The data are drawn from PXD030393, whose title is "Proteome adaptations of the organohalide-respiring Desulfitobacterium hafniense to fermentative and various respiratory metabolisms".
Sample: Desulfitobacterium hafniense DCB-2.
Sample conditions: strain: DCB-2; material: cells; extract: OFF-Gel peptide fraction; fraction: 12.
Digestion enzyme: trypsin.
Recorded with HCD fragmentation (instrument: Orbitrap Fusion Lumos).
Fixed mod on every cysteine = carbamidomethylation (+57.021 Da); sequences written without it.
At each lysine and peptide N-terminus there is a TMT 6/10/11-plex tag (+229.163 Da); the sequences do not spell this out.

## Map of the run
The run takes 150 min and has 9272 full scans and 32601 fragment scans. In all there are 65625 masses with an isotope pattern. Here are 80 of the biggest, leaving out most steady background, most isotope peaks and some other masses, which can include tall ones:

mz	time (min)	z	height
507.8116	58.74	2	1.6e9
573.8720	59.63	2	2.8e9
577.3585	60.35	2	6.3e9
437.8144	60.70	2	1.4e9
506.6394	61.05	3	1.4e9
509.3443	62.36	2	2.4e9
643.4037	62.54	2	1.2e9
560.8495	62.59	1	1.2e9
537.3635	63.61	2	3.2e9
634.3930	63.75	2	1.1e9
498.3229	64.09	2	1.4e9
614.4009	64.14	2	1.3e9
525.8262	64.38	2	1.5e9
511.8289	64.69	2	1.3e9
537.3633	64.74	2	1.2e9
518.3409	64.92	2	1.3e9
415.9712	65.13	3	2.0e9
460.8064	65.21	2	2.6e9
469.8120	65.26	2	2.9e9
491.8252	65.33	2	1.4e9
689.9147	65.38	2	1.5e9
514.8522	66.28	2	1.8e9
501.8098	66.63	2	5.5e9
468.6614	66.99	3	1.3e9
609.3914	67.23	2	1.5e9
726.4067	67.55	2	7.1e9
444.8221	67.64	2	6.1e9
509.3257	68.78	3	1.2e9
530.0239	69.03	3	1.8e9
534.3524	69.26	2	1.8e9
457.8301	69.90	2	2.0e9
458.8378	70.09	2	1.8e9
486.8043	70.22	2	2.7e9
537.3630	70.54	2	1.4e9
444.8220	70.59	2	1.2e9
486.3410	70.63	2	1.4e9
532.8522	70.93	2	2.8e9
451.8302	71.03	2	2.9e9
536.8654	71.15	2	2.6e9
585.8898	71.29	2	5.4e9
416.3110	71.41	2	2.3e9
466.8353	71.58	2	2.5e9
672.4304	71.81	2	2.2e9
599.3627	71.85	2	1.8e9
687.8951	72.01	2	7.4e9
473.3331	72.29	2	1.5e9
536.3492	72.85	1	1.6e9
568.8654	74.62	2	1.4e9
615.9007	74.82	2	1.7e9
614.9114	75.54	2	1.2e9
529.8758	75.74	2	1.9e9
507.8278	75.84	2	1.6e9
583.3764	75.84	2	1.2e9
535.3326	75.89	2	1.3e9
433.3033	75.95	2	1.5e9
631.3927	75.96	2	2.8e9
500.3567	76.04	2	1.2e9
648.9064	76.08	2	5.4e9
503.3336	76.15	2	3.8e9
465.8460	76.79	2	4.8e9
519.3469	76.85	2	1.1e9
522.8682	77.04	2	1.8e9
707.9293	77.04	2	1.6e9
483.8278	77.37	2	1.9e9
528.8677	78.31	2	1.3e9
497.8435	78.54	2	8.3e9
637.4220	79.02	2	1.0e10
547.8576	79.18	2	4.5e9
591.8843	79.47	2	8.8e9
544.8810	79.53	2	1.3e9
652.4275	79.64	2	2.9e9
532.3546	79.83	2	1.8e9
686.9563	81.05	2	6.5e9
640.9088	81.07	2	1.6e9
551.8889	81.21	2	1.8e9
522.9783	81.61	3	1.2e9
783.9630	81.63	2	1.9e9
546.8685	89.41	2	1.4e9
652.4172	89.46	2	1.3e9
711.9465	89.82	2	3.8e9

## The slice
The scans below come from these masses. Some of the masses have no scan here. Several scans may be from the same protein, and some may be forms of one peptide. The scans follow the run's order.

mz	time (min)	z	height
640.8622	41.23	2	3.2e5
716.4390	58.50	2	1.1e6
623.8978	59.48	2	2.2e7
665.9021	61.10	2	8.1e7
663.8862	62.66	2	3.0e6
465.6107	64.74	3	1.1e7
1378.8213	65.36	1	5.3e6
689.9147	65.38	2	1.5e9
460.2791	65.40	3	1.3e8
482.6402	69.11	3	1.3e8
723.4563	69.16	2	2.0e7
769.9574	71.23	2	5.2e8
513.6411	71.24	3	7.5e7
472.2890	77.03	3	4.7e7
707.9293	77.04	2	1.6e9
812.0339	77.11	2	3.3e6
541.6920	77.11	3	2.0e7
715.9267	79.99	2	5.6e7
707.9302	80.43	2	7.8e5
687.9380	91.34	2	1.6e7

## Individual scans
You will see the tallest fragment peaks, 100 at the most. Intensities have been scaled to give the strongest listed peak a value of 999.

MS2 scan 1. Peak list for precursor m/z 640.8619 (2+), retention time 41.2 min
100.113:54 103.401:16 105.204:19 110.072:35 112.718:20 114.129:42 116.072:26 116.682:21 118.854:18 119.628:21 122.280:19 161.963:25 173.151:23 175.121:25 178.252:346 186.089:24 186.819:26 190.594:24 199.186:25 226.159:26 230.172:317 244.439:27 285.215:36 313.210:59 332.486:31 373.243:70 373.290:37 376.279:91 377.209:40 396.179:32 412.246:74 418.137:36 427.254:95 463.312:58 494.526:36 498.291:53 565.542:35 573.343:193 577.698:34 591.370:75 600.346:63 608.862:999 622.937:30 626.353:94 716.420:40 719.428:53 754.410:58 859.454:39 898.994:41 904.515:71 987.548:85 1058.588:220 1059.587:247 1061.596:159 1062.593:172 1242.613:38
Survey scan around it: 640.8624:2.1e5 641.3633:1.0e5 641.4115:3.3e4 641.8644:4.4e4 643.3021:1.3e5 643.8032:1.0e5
Ions assigned:
- 230.172: cleaved tag
- 376.279: y1
- 377.209: b1
- 427.254: b2-CH4SO
- 463.312: y2
- 498.291: b3-CH4SO
- 591.370: y3
- 608.862: prec-CH4SO^2
- 626.353: b4-CH4SO
- 719.428: y4
- 754.410: b5-CH4SO
- 904.515: y6
Proposed peptide: M[Oxidation]NAQQSK
Match confidence: good, 85%

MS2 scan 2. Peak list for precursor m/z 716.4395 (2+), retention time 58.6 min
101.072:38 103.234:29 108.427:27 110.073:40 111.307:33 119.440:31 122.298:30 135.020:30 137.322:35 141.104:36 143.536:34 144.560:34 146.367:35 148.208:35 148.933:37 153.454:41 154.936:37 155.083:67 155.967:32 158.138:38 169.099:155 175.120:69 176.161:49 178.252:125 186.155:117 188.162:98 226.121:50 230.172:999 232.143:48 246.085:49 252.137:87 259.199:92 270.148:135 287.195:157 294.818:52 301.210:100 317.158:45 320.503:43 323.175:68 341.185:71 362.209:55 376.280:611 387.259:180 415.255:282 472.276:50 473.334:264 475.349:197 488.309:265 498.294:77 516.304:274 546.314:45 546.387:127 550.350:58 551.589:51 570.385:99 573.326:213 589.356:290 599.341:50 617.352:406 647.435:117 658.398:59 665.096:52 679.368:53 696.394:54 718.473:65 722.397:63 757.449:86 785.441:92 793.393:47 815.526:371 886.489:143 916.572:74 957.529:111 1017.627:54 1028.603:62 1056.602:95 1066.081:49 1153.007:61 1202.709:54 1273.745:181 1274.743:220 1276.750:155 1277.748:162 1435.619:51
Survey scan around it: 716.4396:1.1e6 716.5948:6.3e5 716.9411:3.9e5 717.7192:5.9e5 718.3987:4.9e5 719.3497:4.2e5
Ions assigned:
- 101.072: imm Q
- 141.104: internal PA-CO
- 169.099: internal PA
- 230.172: cleaved tag
- 252.137: internal TPA-H2O
- 259.199: a1
- 270.148: internal TPA
- 287.195: b1
- 341.185: internal PATA
- 376.280: y1
- 387.259: a2
- 415.255: b2
- 475.349: y2
- 488.309: a3
- 498.294: b3-H2O
- 516.304: b3
- 546.387: y3
- 589.356: a4
- 599.341: b4-H2O
- 617.352: b4
- 647.435: y4
- 696.394: b5-H2O
- 718.473: y5
- 757.449: a6
- 785.441: b6
- 815.526: y6
- 886.489: b7
- 916.572: y7
- 957.529: b8
- 1017.627: y8
- 1028.603: a9
- 1056.602: b9
Proposed peptide: GQTTPATAVK
Match confidence: firm, 99%

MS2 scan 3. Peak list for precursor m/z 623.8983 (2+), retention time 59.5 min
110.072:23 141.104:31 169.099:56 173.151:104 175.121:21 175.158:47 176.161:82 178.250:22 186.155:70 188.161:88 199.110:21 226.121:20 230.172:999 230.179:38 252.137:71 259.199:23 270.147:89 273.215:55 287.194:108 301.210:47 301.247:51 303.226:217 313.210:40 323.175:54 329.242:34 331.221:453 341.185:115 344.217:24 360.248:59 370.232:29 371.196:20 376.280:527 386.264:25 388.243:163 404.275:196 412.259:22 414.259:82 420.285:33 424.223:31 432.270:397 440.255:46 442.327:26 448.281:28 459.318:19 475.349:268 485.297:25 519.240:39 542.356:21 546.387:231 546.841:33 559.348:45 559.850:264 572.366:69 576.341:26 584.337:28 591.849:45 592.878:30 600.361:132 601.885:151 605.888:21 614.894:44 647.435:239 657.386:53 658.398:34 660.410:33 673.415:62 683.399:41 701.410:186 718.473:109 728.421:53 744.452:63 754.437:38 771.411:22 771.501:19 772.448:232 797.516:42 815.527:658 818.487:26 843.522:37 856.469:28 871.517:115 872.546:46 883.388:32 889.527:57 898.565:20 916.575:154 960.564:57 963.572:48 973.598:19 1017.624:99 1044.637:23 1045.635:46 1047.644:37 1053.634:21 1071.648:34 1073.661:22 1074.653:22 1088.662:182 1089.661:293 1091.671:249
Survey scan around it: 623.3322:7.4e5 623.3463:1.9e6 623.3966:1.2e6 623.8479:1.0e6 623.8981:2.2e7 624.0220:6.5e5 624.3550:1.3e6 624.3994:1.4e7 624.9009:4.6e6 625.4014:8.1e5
Against scan 2, the neutral mass is about 185.08 Da lighter. Shared peaks include scan 2's y1, y2, y3, y4, y5, y6 and y7. Shifted by that mass: scan 2's b3 to 331.221 (b1 here), b4 to 432.270 (b2 here), b6 to 600.361 (b4 here), b7 to 701.410 (b5 here), b8 to 772.448 (b6 here).
Ions assigned:
- 141.104: internal PA-CO
- 169.099: internal PA
- 199.110: internal TP
- 230.172: cleaved tag
- 252.137: internal TPA-H2O
- 270.147: internal TPA
- 303.226: a1
- 331.221: b1
- 341.185: internal PATA
- 371.196: internal TPAT
- 376.280: y1
- 404.275: a2
- 414.259: b2-H2O
- 432.270: b2
- 440.255: internal PATAV
- 475.349: y2
- 546.387: y3
- 572.366: a4
- 600.361: b4
- 614.894: prec-H2O^2
- 647.435: y4
- 673.415: a5
- 683.399: b5-H2O
- 701.410: b5
- 718.473: y5
- 744.452: a6
- 754.437: b6-H2O
- 772.448: b6
- 797.516: y6-H2O
- 815.527: y6
- 843.522: a7
- 871.517: b7
- 898.565: y7-H2O
- 916.575: y7
Proposed peptide: TTPATAVK
Match confidence: firm, 99%

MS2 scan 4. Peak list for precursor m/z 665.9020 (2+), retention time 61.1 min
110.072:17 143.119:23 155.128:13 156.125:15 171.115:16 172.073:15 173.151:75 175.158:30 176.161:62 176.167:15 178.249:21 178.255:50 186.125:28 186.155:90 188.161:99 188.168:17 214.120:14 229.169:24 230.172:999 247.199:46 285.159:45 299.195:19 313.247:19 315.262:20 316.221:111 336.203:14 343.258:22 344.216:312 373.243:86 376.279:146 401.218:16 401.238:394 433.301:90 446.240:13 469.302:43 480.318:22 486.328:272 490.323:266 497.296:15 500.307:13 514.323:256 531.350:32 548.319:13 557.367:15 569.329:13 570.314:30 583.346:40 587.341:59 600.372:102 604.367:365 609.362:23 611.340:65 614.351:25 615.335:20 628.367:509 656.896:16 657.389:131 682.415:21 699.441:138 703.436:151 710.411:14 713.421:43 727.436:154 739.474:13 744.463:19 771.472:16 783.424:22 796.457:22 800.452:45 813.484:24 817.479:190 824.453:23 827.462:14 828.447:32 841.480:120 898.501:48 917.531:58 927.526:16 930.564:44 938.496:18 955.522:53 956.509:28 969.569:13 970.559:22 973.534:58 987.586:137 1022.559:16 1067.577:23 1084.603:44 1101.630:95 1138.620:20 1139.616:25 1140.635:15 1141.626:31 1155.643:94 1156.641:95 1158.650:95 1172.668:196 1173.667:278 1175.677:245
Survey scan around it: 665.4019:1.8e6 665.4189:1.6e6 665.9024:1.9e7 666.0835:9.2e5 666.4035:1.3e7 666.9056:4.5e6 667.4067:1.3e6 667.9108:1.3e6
Ions assigned:
- 143.119: internal GL-CO
- 171.115: internal GL
- 172.073: internal NG
- 186.125: internal NV-CO
- 214.120: internal NV
- 230.172: cleaved tag
- 285.159: internal GLN
- 316.221: a1
- 344.216: b1
- 373.243: a2
- 376.279: y1
- 401.238: b2
- 433.301: y2
- 486.328: a3
- 490.323: y3
- 497.296: b3-NH3
- 514.323: b3
- 587.341: y4-NH3
- 600.372: a4
- 604.367: y4
- 611.340: b4-NH3
- 628.367: b4
- 656.896: prec-H2O^2
- 657.389: prec-NH3^2
- 699.441: a5
- 703.436: y5
- 710.411: b5-NH3
- 727.436: b5
- 800.452: y6-NH3
- 813.484: a6
- 817.479: y6
- 824.453: b6-NH3
- 841.480: b6
- 898.501: b7
- 927.526: a8
- 930.564: y7
- 938.496: b8-NH3
- 955.522: b8
- 970.559: y8-NH3
- 987.586: y8
Proposed peptide: NGLNVNGGK
Match confidence: firm, 99%

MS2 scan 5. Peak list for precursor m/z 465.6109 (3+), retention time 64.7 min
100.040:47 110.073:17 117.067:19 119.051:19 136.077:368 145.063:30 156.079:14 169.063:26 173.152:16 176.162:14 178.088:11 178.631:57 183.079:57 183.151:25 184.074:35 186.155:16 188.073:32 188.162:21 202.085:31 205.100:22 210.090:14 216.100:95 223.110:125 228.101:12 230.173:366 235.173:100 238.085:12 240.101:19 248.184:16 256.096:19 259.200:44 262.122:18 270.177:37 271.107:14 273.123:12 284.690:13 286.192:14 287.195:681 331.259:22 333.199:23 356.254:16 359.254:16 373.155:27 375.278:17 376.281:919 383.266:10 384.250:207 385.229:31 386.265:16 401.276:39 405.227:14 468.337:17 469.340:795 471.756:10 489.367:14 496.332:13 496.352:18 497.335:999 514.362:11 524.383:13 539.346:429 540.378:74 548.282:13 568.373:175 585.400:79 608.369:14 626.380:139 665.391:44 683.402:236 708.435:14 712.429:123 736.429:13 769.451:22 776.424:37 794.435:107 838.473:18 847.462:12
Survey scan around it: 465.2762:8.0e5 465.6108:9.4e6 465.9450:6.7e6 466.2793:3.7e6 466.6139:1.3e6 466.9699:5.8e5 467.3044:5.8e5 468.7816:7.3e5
Ions assigned: no assignments
Proposed peptide: unassigned

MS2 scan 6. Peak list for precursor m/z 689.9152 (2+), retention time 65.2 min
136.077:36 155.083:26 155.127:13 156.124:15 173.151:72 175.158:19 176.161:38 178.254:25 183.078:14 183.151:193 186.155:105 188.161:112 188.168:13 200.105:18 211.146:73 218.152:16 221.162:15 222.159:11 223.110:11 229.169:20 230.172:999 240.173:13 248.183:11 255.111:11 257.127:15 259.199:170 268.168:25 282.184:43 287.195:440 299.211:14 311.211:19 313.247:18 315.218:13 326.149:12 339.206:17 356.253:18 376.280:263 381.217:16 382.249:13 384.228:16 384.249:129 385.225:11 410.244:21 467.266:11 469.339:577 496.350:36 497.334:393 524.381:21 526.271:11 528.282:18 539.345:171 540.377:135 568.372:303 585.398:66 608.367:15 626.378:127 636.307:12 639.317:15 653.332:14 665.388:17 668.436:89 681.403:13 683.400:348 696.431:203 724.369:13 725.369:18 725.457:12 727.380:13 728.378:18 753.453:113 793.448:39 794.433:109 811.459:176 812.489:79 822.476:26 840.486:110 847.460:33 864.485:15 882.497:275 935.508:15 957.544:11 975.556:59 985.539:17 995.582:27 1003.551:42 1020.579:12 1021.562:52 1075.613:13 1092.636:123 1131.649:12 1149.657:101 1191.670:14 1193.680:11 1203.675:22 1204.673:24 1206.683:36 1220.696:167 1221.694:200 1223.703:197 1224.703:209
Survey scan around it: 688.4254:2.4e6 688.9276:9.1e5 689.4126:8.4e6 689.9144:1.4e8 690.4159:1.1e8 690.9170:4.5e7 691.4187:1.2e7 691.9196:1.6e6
Ions assigned:
- 136.077: imm Y
- 183.151: internal PI-CO
- 200.105: internal AQ
- 211.146: internal PI
- 230.172: cleaved tag
- 257.127: internal AQG
- 259.199: a1
- 282.184: internal PIA
- 287.195: b1
- 356.253: a2
- 376.280: y1
- 384.249: b2
- 410.244: internal PIAQ
- 467.266: internal PIAQG
- 469.339: a3
- 497.334: b3
- 539.345: y2
- 540.377: a4
- 568.372: b4
- 608.367: y3-H2O
- 626.378: y3
- 665.388: y4-H2O
- 668.436: a5
- 681.403: prec-NH3^2
- 683.400: y4
- 696.431: b5
- 725.457: a6
- 753.453: b6
- 793.448: y5-H2O
- 794.433: y5-NH3
- 811.459: y5
- 812.489: a7
- 822.476: b7-H2O
- 840.486: b7
- 864.485: y6-H2O
- 882.497: y6
- 975.556: a8
- 985.539: b8-H2O
- 995.582: y7
- 1003.551: b8
- 1075.613: y8-NH3
- 1092.636: y8
Proposed peptide: GPIAQGSYK
Match confidence: firm, 99%

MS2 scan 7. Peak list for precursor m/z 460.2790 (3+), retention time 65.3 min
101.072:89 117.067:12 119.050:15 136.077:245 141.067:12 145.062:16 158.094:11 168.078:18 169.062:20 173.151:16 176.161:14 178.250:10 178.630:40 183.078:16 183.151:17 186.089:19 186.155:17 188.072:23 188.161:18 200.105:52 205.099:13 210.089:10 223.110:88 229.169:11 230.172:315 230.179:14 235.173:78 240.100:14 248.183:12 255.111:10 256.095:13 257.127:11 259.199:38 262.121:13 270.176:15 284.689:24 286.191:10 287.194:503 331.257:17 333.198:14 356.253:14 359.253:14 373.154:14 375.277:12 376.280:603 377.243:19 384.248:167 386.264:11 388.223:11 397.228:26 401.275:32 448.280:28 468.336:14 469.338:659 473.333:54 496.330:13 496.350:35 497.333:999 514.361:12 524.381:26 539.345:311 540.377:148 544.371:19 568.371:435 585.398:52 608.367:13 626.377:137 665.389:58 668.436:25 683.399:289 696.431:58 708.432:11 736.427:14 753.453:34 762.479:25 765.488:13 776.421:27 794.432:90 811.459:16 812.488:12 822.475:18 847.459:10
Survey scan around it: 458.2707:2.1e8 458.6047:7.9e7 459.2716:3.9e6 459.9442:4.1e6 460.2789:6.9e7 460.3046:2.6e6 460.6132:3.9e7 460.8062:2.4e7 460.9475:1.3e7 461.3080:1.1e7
Same neutral mass as scan 6, at another charge and at about the same time. Recurring here: that scan's b4, b5, b6, y1, y2, y3, y4 and y5.
Ions assigned:
- 101.072: imm Q
- 117.067: internal GS-CO
- 136.077: imm Y
- 145.062: internal GS
- 158.094: internal QG-CO
- 186.089: internal QG
- 200.105: internal AQ
- 230.172: cleaved tag
- 257.127: internal AQG
- 259.199: a1
- 270.176: y2^2
- 287.194: b1
- 333.198: y4-H2O^2
- 356.253: a2
- 359.253: y1-NH3
- 376.280: y1
- 384.248: b2
- 397.228: y5-H2O^2
- 469.338: a3
- 497.333: b3
- 539.345: y2
- 540.377: a4
- 568.371: b4
- 608.367: y3-H2O
- 626.377: y3
- 665.389: y4-H2O
- 668.436: a5
- 683.399: y4
- 696.431: b5
- 736.427: b6-NH3
- 753.453: b6
- 794.432: y5-NH3
- 811.459: y5
- 822.475: b7-H2O
Proposed peptide: GPIAQGSYK
Match confidence: firm, 99%

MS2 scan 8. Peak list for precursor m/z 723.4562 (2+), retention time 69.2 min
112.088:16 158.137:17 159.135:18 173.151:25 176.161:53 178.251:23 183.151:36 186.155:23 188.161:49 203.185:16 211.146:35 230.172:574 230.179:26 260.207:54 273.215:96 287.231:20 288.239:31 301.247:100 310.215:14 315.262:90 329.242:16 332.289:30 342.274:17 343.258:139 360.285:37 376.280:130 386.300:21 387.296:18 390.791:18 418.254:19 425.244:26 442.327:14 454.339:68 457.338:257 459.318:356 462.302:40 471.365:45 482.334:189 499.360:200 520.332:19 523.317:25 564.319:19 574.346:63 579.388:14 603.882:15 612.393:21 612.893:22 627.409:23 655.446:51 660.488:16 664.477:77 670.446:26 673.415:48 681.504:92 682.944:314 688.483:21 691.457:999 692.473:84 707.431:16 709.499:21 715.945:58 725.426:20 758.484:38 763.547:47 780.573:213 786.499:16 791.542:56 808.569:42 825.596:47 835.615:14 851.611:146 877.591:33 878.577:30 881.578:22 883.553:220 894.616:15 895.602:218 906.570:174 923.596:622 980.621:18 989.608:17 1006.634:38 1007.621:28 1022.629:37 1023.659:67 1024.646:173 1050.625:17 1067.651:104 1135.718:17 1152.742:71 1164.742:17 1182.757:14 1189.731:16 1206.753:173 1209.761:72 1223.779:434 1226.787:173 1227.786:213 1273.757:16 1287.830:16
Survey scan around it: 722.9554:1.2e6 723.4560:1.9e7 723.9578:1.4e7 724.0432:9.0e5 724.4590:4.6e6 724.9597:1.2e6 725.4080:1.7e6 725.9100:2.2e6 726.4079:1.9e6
Ions assigned:
- 112.088: imm R-NH3
- 230.172: cleaved tag
- 310.215: internal PIV
- 315.262: a1
- 343.258: b1
- 376.280: y1
- 425.244: internal PIVD
- 459.318: y2-CH4SO
- 462.302: b6^2
- 471.365: a2
- 482.334: b2-NH3
- 499.360: b2
- 523.317: y2
- 574.346: y3-CH4SO
- 579.388: b3-NH3
- 673.415: y4-CH4SO
- 681.504: a4
- 691.457: prec-CH4SO^2
- 692.473: b4-NH3
- 709.499: b4
- 780.573: a5
- 786.499: y5-CH4SO
- 791.542: b5-NH3
- 808.569: b5
- 883.553: y6-CH4SO
- 895.602: a6
- 906.570: b6-NH3
- 923.596: b6
- 1006.634: b7-CH4SO
Proposed peptide: LRPIVDM[Oxidation]K
Match confidence: firm, 99%

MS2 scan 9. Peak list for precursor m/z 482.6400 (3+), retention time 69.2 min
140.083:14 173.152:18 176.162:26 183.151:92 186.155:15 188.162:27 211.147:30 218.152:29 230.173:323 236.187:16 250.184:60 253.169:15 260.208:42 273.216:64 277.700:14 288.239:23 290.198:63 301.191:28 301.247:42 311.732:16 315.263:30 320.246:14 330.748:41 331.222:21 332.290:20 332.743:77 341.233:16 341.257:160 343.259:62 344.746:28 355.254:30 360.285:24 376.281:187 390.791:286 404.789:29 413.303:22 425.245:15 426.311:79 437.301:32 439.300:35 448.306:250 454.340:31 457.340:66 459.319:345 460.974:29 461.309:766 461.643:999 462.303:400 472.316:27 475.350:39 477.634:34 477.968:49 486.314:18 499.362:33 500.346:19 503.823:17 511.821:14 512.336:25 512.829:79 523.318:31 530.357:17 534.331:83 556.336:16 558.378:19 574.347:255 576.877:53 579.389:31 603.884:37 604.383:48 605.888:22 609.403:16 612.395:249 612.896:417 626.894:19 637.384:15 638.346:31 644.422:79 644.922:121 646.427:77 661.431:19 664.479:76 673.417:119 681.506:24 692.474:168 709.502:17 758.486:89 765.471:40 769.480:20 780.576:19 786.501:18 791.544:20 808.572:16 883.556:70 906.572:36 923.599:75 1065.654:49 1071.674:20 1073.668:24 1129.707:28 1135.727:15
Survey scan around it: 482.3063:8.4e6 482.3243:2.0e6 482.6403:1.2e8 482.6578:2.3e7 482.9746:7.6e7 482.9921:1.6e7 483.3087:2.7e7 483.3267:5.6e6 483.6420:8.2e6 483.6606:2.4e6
The same neutral mass as scan 8, in a different charge state and at about the same time. Shared peaks include that scan's b1, b2, b4, b5, b6, b6^2, y1 and y2.
Ions assigned:
- 230.173: cleaved tag
- 250.184: b2^2
- 290.198: b3-NH3^2
- 315.263: a1
- 343.259: b1
- 355.254: b4^2
- 376.281: y1
- 404.789: b5^2
- 459.319: y2-CH4SO
- 461.309: prec-CH4SO^3
- 461.643: prec-CH4SO^3 M+1
- 462.303: b6^2
- 499.362: b2
- 523.318: y2
- 574.347: y3-CH4SO
- 579.389: b3-NH3
- 638.346: y3
- 673.417: y4-CH4SO
- 681.506: a4
- 692.474: b4-NH3
- 709.502: b4
- 780.576: a5
- 786.501: y5-CH4SO
- 791.544: b5-NH3
- 808.572: b5
- 883.556: y6-CH4SO
- 906.572: b6-NH3
- 923.599: b6
Proposed peptide: LRPIVDM[Oxidation]K
Match confidence: firm, 99%

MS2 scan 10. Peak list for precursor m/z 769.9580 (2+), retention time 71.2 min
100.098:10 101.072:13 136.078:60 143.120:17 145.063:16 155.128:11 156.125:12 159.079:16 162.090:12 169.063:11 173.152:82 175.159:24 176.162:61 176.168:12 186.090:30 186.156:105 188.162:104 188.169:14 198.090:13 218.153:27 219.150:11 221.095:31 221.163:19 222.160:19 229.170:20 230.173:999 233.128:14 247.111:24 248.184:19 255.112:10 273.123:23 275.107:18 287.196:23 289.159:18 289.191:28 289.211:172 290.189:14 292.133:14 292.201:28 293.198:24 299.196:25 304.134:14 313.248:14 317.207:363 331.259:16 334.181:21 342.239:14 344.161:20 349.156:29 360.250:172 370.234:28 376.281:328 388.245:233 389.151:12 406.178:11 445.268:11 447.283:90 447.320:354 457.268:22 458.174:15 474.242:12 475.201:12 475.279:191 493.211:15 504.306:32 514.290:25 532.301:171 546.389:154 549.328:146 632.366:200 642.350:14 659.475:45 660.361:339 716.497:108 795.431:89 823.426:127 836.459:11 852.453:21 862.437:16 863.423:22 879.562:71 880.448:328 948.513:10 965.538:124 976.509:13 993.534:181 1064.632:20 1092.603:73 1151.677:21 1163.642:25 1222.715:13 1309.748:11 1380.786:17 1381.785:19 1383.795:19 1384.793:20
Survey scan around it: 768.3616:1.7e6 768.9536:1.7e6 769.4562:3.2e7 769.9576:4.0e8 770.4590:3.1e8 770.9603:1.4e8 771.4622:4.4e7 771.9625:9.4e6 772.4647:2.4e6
Ions assigned:
- 101.072: imm Q
- 136.078: imm Y
- 145.063: internal SG
- 159.079: internal AS
- 186.090: internal GQ
- 221.095: internal YG
- 230.173: cleaved tag
- 255.112: internal SGQ-H2O
- 273.123: internal SGQ
- 289.211: a1
- 292.133: internal QY
- 317.207: b1
- 334.181: internal YGL
- 344.161: internal ASGQ
- 349.156: internal GQY
- 360.250: a2
- 370.234: b2-H2O
- 376.281: y1
- 388.245: b2
- 406.178: internal GQYG
- 447.283: a3
- 447.320: y2
- 457.268: b3-H2O
- 475.279: b3
- 504.306: a4
- 514.290: b4-H2O
- 532.301: b4
- 546.389: y3
- 632.366: a5
- 642.350: b5-H2O
- 659.475: y4
- 660.361: b5
- 716.497: y5
- 795.431: a6
- 823.426: b6
- 852.453: a7
- 862.437: b7-H2O
- 863.423: b7-NH3
- 879.562: y6
- 880.448: b7
- 965.538: a8
- 976.509: b8-NH3
- 993.534: b8
- 1092.603: b9
- 1151.677: y9
- 1163.642: b10
- 1222.715: y10
Proposed peptide: SASGQYGLVAK
Match confidence: firm, 99%

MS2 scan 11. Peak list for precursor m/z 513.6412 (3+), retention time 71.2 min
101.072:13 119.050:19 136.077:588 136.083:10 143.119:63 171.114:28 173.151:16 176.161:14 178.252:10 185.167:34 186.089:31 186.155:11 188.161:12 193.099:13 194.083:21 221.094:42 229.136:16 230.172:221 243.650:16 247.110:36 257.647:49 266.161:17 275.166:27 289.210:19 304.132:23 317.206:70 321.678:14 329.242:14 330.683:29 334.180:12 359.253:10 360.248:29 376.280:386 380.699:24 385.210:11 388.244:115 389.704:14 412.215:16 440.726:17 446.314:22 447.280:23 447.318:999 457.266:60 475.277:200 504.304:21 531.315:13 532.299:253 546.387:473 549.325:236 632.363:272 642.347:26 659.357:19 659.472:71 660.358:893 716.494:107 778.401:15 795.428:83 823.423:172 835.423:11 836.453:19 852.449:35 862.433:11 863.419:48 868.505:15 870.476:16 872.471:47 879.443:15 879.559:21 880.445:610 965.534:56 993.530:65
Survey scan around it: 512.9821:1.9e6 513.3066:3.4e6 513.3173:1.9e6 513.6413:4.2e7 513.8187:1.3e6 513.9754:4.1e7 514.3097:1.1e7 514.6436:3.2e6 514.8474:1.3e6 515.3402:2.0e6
Same neutral mass as scan 10, at another charge and at about the same time. Recurring here: scan 10's b7, b8, y1, y2, y3, y4, y5 and y6.
Ions assigned:
- 101.072: imm Q
- 136.077: imm Y
- 143.119: internal GL-CO
- 171.114: internal GL
- 186.089: internal GQ
- 193.099: internal YG-CO
- 221.094: internal YG
- 230.172: cleaved tag
- 289.210: a1
- 317.206: b1
- 334.180: internal YGL
- 359.253: y1-NH3
- 360.248: a2
- 376.280: y1
- 388.244: b2
- 447.280: a3
- 447.318: y2
- 457.266: b3-H2O
- 475.277: b3
- 504.304: a4
- 532.299: b4
- 546.387: y3
- 632.363: a5
- 642.347: b5-H2O
- 659.472: y4
- 660.358: b5
- 716.494: y5
- 795.428: a6
- 823.423: b6
- 852.449: a7
- 862.433: b7-H2O
- 863.419: b7-NH3
- 879.559: y6
- 880.445: b7
- 965.534: a8
- 993.530: b8
Proposed peptide: SASGQYGLVAK
Match confidence: firm, 99%

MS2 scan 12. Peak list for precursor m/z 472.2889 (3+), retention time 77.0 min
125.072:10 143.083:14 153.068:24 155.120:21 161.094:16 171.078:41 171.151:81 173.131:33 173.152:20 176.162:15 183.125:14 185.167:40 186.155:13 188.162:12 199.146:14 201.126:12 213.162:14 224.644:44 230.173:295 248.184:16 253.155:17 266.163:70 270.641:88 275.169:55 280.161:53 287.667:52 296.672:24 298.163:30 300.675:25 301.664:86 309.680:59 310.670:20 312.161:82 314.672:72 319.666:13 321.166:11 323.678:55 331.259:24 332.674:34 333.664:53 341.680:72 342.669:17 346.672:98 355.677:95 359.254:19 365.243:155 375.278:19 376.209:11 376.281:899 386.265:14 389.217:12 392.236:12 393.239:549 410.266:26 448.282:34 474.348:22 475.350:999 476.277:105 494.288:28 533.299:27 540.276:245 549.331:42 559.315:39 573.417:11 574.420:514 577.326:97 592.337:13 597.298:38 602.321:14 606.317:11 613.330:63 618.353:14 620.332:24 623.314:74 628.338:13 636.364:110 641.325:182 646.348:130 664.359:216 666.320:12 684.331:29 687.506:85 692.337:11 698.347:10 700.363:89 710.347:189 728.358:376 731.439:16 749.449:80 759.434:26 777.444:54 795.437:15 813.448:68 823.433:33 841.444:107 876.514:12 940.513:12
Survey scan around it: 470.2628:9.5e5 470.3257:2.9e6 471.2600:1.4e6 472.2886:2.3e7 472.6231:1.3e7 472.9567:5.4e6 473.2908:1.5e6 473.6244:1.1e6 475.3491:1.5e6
Ions assigned:
- 171.151: internal VV-CO
- 173.131: internal SI-CO
- 185.167: internal IV-CO
- 199.146: internal VV
- 201.126: internal SI
- 213.162: internal IV
- 230.173: cleaved tag
- 359.254: y1-NH3
- 365.243: a1
- 376.281: y1
- 393.239: b1
- 475.350: y2
- 476.277: b2-CH4SO
- 540.276: b2
- 574.420: y3
- 577.326: b3-CH4SO
- 613.330: a3
- 623.314: b3-H2O
- 641.325: b3
- 664.359: b4-CH4SO
- 687.506: y4
- 700.363: a4
- 710.347: b4-H2O
- 728.358: b4
- 777.444: b5-CH4SO
- 813.448: a5
- 823.433: b5-H2O
- 841.444: b5
- 876.514: b6-CH4SO
- 940.513: b6
Proposed peptide: YM[Oxidation]TSIVVK
Match confidence: firm, 99%

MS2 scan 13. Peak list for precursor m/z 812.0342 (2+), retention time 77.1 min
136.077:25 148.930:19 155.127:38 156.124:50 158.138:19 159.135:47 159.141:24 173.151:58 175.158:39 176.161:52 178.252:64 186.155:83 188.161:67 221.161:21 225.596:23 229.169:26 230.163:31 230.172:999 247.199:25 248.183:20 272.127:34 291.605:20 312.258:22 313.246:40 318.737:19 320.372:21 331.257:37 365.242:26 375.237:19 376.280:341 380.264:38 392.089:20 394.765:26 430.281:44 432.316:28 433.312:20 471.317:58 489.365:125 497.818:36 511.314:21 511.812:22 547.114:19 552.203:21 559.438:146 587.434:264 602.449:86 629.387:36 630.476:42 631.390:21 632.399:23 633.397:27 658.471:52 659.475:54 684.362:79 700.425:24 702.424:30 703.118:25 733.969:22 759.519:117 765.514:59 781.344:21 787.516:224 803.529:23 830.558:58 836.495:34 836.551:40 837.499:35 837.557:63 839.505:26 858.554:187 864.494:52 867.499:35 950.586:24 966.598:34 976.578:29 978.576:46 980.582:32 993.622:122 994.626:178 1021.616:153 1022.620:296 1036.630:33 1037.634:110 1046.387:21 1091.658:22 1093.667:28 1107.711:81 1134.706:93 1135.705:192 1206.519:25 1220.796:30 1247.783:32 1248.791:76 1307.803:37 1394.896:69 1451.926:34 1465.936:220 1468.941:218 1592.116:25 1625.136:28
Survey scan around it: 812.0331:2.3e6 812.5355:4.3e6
Ions assigned:
- 136.077: imm Y
- 230.172: cleaved tag
- 272.127: internal AEA
- 376.280: y1
- 489.365: y2
- 511.314: b5^2
- 511.812: b5^2 M+1
- 559.438: a1
- 587.434: b1
- 602.449: y3
- 630.476: a2
- 658.471: b2
- 759.519: a3
- 765.514: y4
- 787.516: b3
- 830.558: a4
- 836.551: y5
- 858.554: b4
- 993.622: a5
- 1021.616: b5
- 1036.630: y7
- 1134.706: b6
- 1247.783: b7
Proposed peptide: KAEAYLLK
Match confidence: firm, 99%

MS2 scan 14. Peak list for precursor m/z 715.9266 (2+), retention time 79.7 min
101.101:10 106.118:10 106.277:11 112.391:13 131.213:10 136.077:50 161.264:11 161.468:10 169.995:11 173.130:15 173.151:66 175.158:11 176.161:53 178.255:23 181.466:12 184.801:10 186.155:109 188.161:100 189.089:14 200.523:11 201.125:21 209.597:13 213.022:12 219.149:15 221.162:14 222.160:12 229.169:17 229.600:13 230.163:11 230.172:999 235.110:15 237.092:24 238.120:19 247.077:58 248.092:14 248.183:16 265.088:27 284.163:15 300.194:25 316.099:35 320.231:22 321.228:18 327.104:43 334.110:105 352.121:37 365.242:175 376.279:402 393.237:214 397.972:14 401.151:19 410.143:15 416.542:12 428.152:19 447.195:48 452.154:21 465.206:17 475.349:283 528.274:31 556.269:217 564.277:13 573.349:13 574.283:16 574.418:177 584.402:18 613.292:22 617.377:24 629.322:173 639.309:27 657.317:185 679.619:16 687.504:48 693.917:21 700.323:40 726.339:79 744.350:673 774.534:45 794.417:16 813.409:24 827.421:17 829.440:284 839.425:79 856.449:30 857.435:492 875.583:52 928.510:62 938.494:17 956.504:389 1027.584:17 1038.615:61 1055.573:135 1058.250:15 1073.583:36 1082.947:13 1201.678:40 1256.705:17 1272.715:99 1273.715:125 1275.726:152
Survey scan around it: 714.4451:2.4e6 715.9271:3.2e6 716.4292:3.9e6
Against scan 12, the neutral mass is about 15.99 Da heavier. Shared peaks include that scan's b1, y1, y2, y3 and y4. Moved by the same mass: scan 12's b2 to 556.269, b3 to 657.317, b4 to 744.350, b5 to 857.435, b6 to 956.504.
Ions assigned:
- 136.077: imm Y
- 173.130: internal SI-CO
- 189.089: internal TS
- 201.125: internal SI
- 230.172: cleaved tag
- 237.092: internal M[Dioxidation]T-CO
- 247.077: internal M[Dioxidation]T-H2O
- 265.088: internal M[Dioxidation]T
- 300.194: internal SIV
- 334.110: internal M[Dioxidation]TS-H2O
- 352.121: internal M[Dioxidation]TS
- 365.242: a1
- 376.279: y1
- 393.237: b1
- 465.206: internal M[Dioxidation]TSI
- 475.349: y2
- 528.274: a2
- 556.269: b2
- 574.418: y3
- 629.322: a3
- 639.309: b3-H2O
- 657.317: b3
- 687.504: y4
- 726.339: b4-H2O
- 744.350: b4
- 774.534: y5
- 829.440: a5
- 839.425: b5-H2O
- 857.435: b5
- 875.583: y6
- 928.510: a6
- 938.494: b6-H2O
- 956.504: b6
- 1027.584: a7
- 1038.615: y7
- 1055.573: b7
Proposed peptide: YM[Dioxidation]TSIVVK
Match confidence: good, 90%

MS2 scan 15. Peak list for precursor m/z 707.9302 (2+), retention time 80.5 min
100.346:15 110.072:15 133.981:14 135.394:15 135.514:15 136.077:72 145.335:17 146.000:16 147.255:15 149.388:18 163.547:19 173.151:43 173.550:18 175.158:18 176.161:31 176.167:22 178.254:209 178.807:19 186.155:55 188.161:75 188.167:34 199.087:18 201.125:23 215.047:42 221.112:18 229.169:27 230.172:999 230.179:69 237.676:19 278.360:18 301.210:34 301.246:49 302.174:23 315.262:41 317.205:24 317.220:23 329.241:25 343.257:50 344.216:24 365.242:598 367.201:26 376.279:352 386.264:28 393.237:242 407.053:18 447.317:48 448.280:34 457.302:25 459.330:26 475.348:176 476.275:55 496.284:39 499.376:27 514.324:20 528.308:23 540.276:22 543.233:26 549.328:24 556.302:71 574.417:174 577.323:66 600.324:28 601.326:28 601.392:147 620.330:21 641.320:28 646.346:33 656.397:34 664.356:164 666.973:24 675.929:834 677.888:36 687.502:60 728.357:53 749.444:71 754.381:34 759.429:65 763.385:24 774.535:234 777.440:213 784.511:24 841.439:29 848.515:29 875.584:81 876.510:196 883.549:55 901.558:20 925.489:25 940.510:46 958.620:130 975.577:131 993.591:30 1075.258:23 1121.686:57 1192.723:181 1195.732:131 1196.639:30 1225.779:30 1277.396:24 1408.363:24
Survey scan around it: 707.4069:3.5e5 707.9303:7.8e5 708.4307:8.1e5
Same neutral mass as scan 12, at another charge, but 3 min later. Recurring here: scan 12's b3, b4, b5, b6, y1, y2, y3 and y4.
Ions assigned:
- 136.077: imm Y
- 230.172: cleaved tag
- 302.174: internal TSI
- 365.242: a1
- 376.279: y1
- 393.237: b1
- 475.348: y2
- 476.275: b2-CH4SO
- 540.276: b2
- 574.417: y3
- 577.323: b3-CH4SO
- 641.320: b3
- 664.356: b4-CH4SO
- 675.929: prec-CH4SO^2
- 687.502: y4
- 728.357: b4
- 774.535: y5
- 777.440: b5-CH4SO
- 841.439: b5
- 875.584: y6
- 876.510: b6-CH4SO
- 940.510: b6
- 958.620: y7-CH4SO
- 975.577: b7-CH4SO
Proposed peptide: YM[Oxidation]TSIVVK
Match confidence: firm, 99%

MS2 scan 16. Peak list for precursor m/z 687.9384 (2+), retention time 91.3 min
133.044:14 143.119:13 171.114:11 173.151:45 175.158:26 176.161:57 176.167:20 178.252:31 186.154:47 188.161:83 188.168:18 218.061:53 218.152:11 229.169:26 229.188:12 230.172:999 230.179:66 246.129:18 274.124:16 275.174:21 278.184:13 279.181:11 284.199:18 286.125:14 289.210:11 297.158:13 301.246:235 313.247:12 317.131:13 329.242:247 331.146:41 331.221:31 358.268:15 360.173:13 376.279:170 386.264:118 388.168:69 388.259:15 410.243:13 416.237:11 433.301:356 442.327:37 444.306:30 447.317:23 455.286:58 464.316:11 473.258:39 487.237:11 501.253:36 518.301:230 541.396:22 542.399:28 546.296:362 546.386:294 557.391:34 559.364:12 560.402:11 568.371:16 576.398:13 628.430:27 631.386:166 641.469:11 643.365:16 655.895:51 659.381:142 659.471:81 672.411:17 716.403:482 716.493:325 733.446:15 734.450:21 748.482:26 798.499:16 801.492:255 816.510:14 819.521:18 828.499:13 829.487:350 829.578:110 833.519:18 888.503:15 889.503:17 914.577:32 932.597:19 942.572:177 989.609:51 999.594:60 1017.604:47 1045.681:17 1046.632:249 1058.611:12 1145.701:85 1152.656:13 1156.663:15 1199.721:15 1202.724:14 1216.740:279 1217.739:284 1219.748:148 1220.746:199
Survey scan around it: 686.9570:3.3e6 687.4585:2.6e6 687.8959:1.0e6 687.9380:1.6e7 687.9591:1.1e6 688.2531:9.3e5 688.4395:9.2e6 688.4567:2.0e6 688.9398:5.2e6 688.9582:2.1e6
Ions assigned:
- 133.044: imm C(cam)
- 143.119: internal IG-CO
- 171.114: internal IG
- 218.061: internal GC
- 230.172: cleaved tag
- 246.129: internal CI-CO
- 274.124: internal CI
- 284.199: internal IGI
- 301.246: a1
- 329.242: b1
- 331.146: internal GCI
- 358.268: a2
- 376.279: y1
- 386.264: b2
- 388.168: internal GCIG
- 433.301: y2
- 518.301: a3
- 546.296: b3
- 546.386: y3
- 631.386: a4
- 659.381: b4
- 659.471: y4
- 716.403: b5
- 716.493: y5
- 801.492: a6
- 829.487: b6
- 829.578: y6
- 914.577: a7
- 942.572: b7
- 989.609: y7
- 999.594: b8
- 1046.632: y8
Proposed peptide: VGCIGIIGK
Match confidence: firm, 99%

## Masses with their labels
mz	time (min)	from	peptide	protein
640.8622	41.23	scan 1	M[Oxidation]NAQQSK	Nitrite and sulphite reductase 4Fe-4S region (B8FX45)
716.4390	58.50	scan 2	GQTTPATAVK	Major membrane immunogen, membrane-anchored lipoprotein (B8FP30)
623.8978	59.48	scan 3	TTPATAVK	Major membrane immunogen, membrane-anchored lipoprotein (B8FP30)
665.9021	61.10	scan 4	NGLNVNGGK	Major membrane immunogen, membrane-anchored lipoprotein (B8FP30)
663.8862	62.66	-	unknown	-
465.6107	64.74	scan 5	unknown	-
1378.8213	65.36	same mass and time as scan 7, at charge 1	GPIAQGSYK	Major membrane immunogen, membrane-anchored lipoprotein (B8FP30)
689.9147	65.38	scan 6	GPIAQGSYK	Major membrane immunogen, membrane-anchored lipoprotein (B8FP30)
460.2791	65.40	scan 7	GPIAQGSYK	Major membrane immunogen, membrane-anchored lipoprotein (B8FP30)
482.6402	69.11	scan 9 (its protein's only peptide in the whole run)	LRPIVDM[Oxidation]K	Cobyrinic acid ac-diamide synthase (B8FXA4) (rests on one peptide)
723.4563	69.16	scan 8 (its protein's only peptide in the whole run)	LRPIVDM[Oxidation]K	Cobyrinic acid ac-diamide synthase (B8FXA4) (rests on one peptide)
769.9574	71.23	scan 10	SASGQYGLVAK	Major membrane immunogen, membrane-anchored lipoprotein (B8FP30)
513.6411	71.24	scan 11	SASGQYGLVAK	Major membrane immunogen, membrane-anchored lipoprotein (B8FP30)
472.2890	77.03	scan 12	YM[Oxidation]TSIVVK	Major membrane immunogen, membrane-anchored lipoprotein (B8FP30)
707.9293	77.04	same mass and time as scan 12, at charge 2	YM[Oxidation]TSIVVK	Major membrane immunogen, membrane-anchored lipoprotein (B8FP30)
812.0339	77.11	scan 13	KAEAYLLK	Major membrane immunogen, membrane-anchored lipoprotein (B8FP30)
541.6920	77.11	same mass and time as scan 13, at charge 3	KAEAYLLK	Major membrane immunogen, membrane-anchored lipoprotein (B8FP30)
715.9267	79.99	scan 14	YM[Dioxidation]TSIVVK	Major membrane immunogen, membrane-anchored lipoprotein (B8FP30)
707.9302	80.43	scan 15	YM[Oxidation]TSIVVK	Major membrane immunogen, membrane-anchored lipoprotein (B8FP30)
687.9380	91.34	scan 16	VGCIGIIGK	Nitrite and sulphite reductase 4Fe-4S region (B8FX45)

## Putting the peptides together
- Scans 1 and 16: 2 peptides of Nitrite and sulphite reductase 4Fe-4S region (Dhaf_0868, B8FX45). These scans cover residues 156-162 and 273-281 of its 352 residues.
- Scans 2, 3, 4, 6, 7, 10, 11, 12, 13, 14 and 15: 7 peptides of Major membrane immunogen, membrane-anchored lipoprotein (Dhaf_1503, B8FP30). These scans cover residues 25-34, 92-102, 205-213, 242-249, 289-297 and 314-321 of its 415 residues.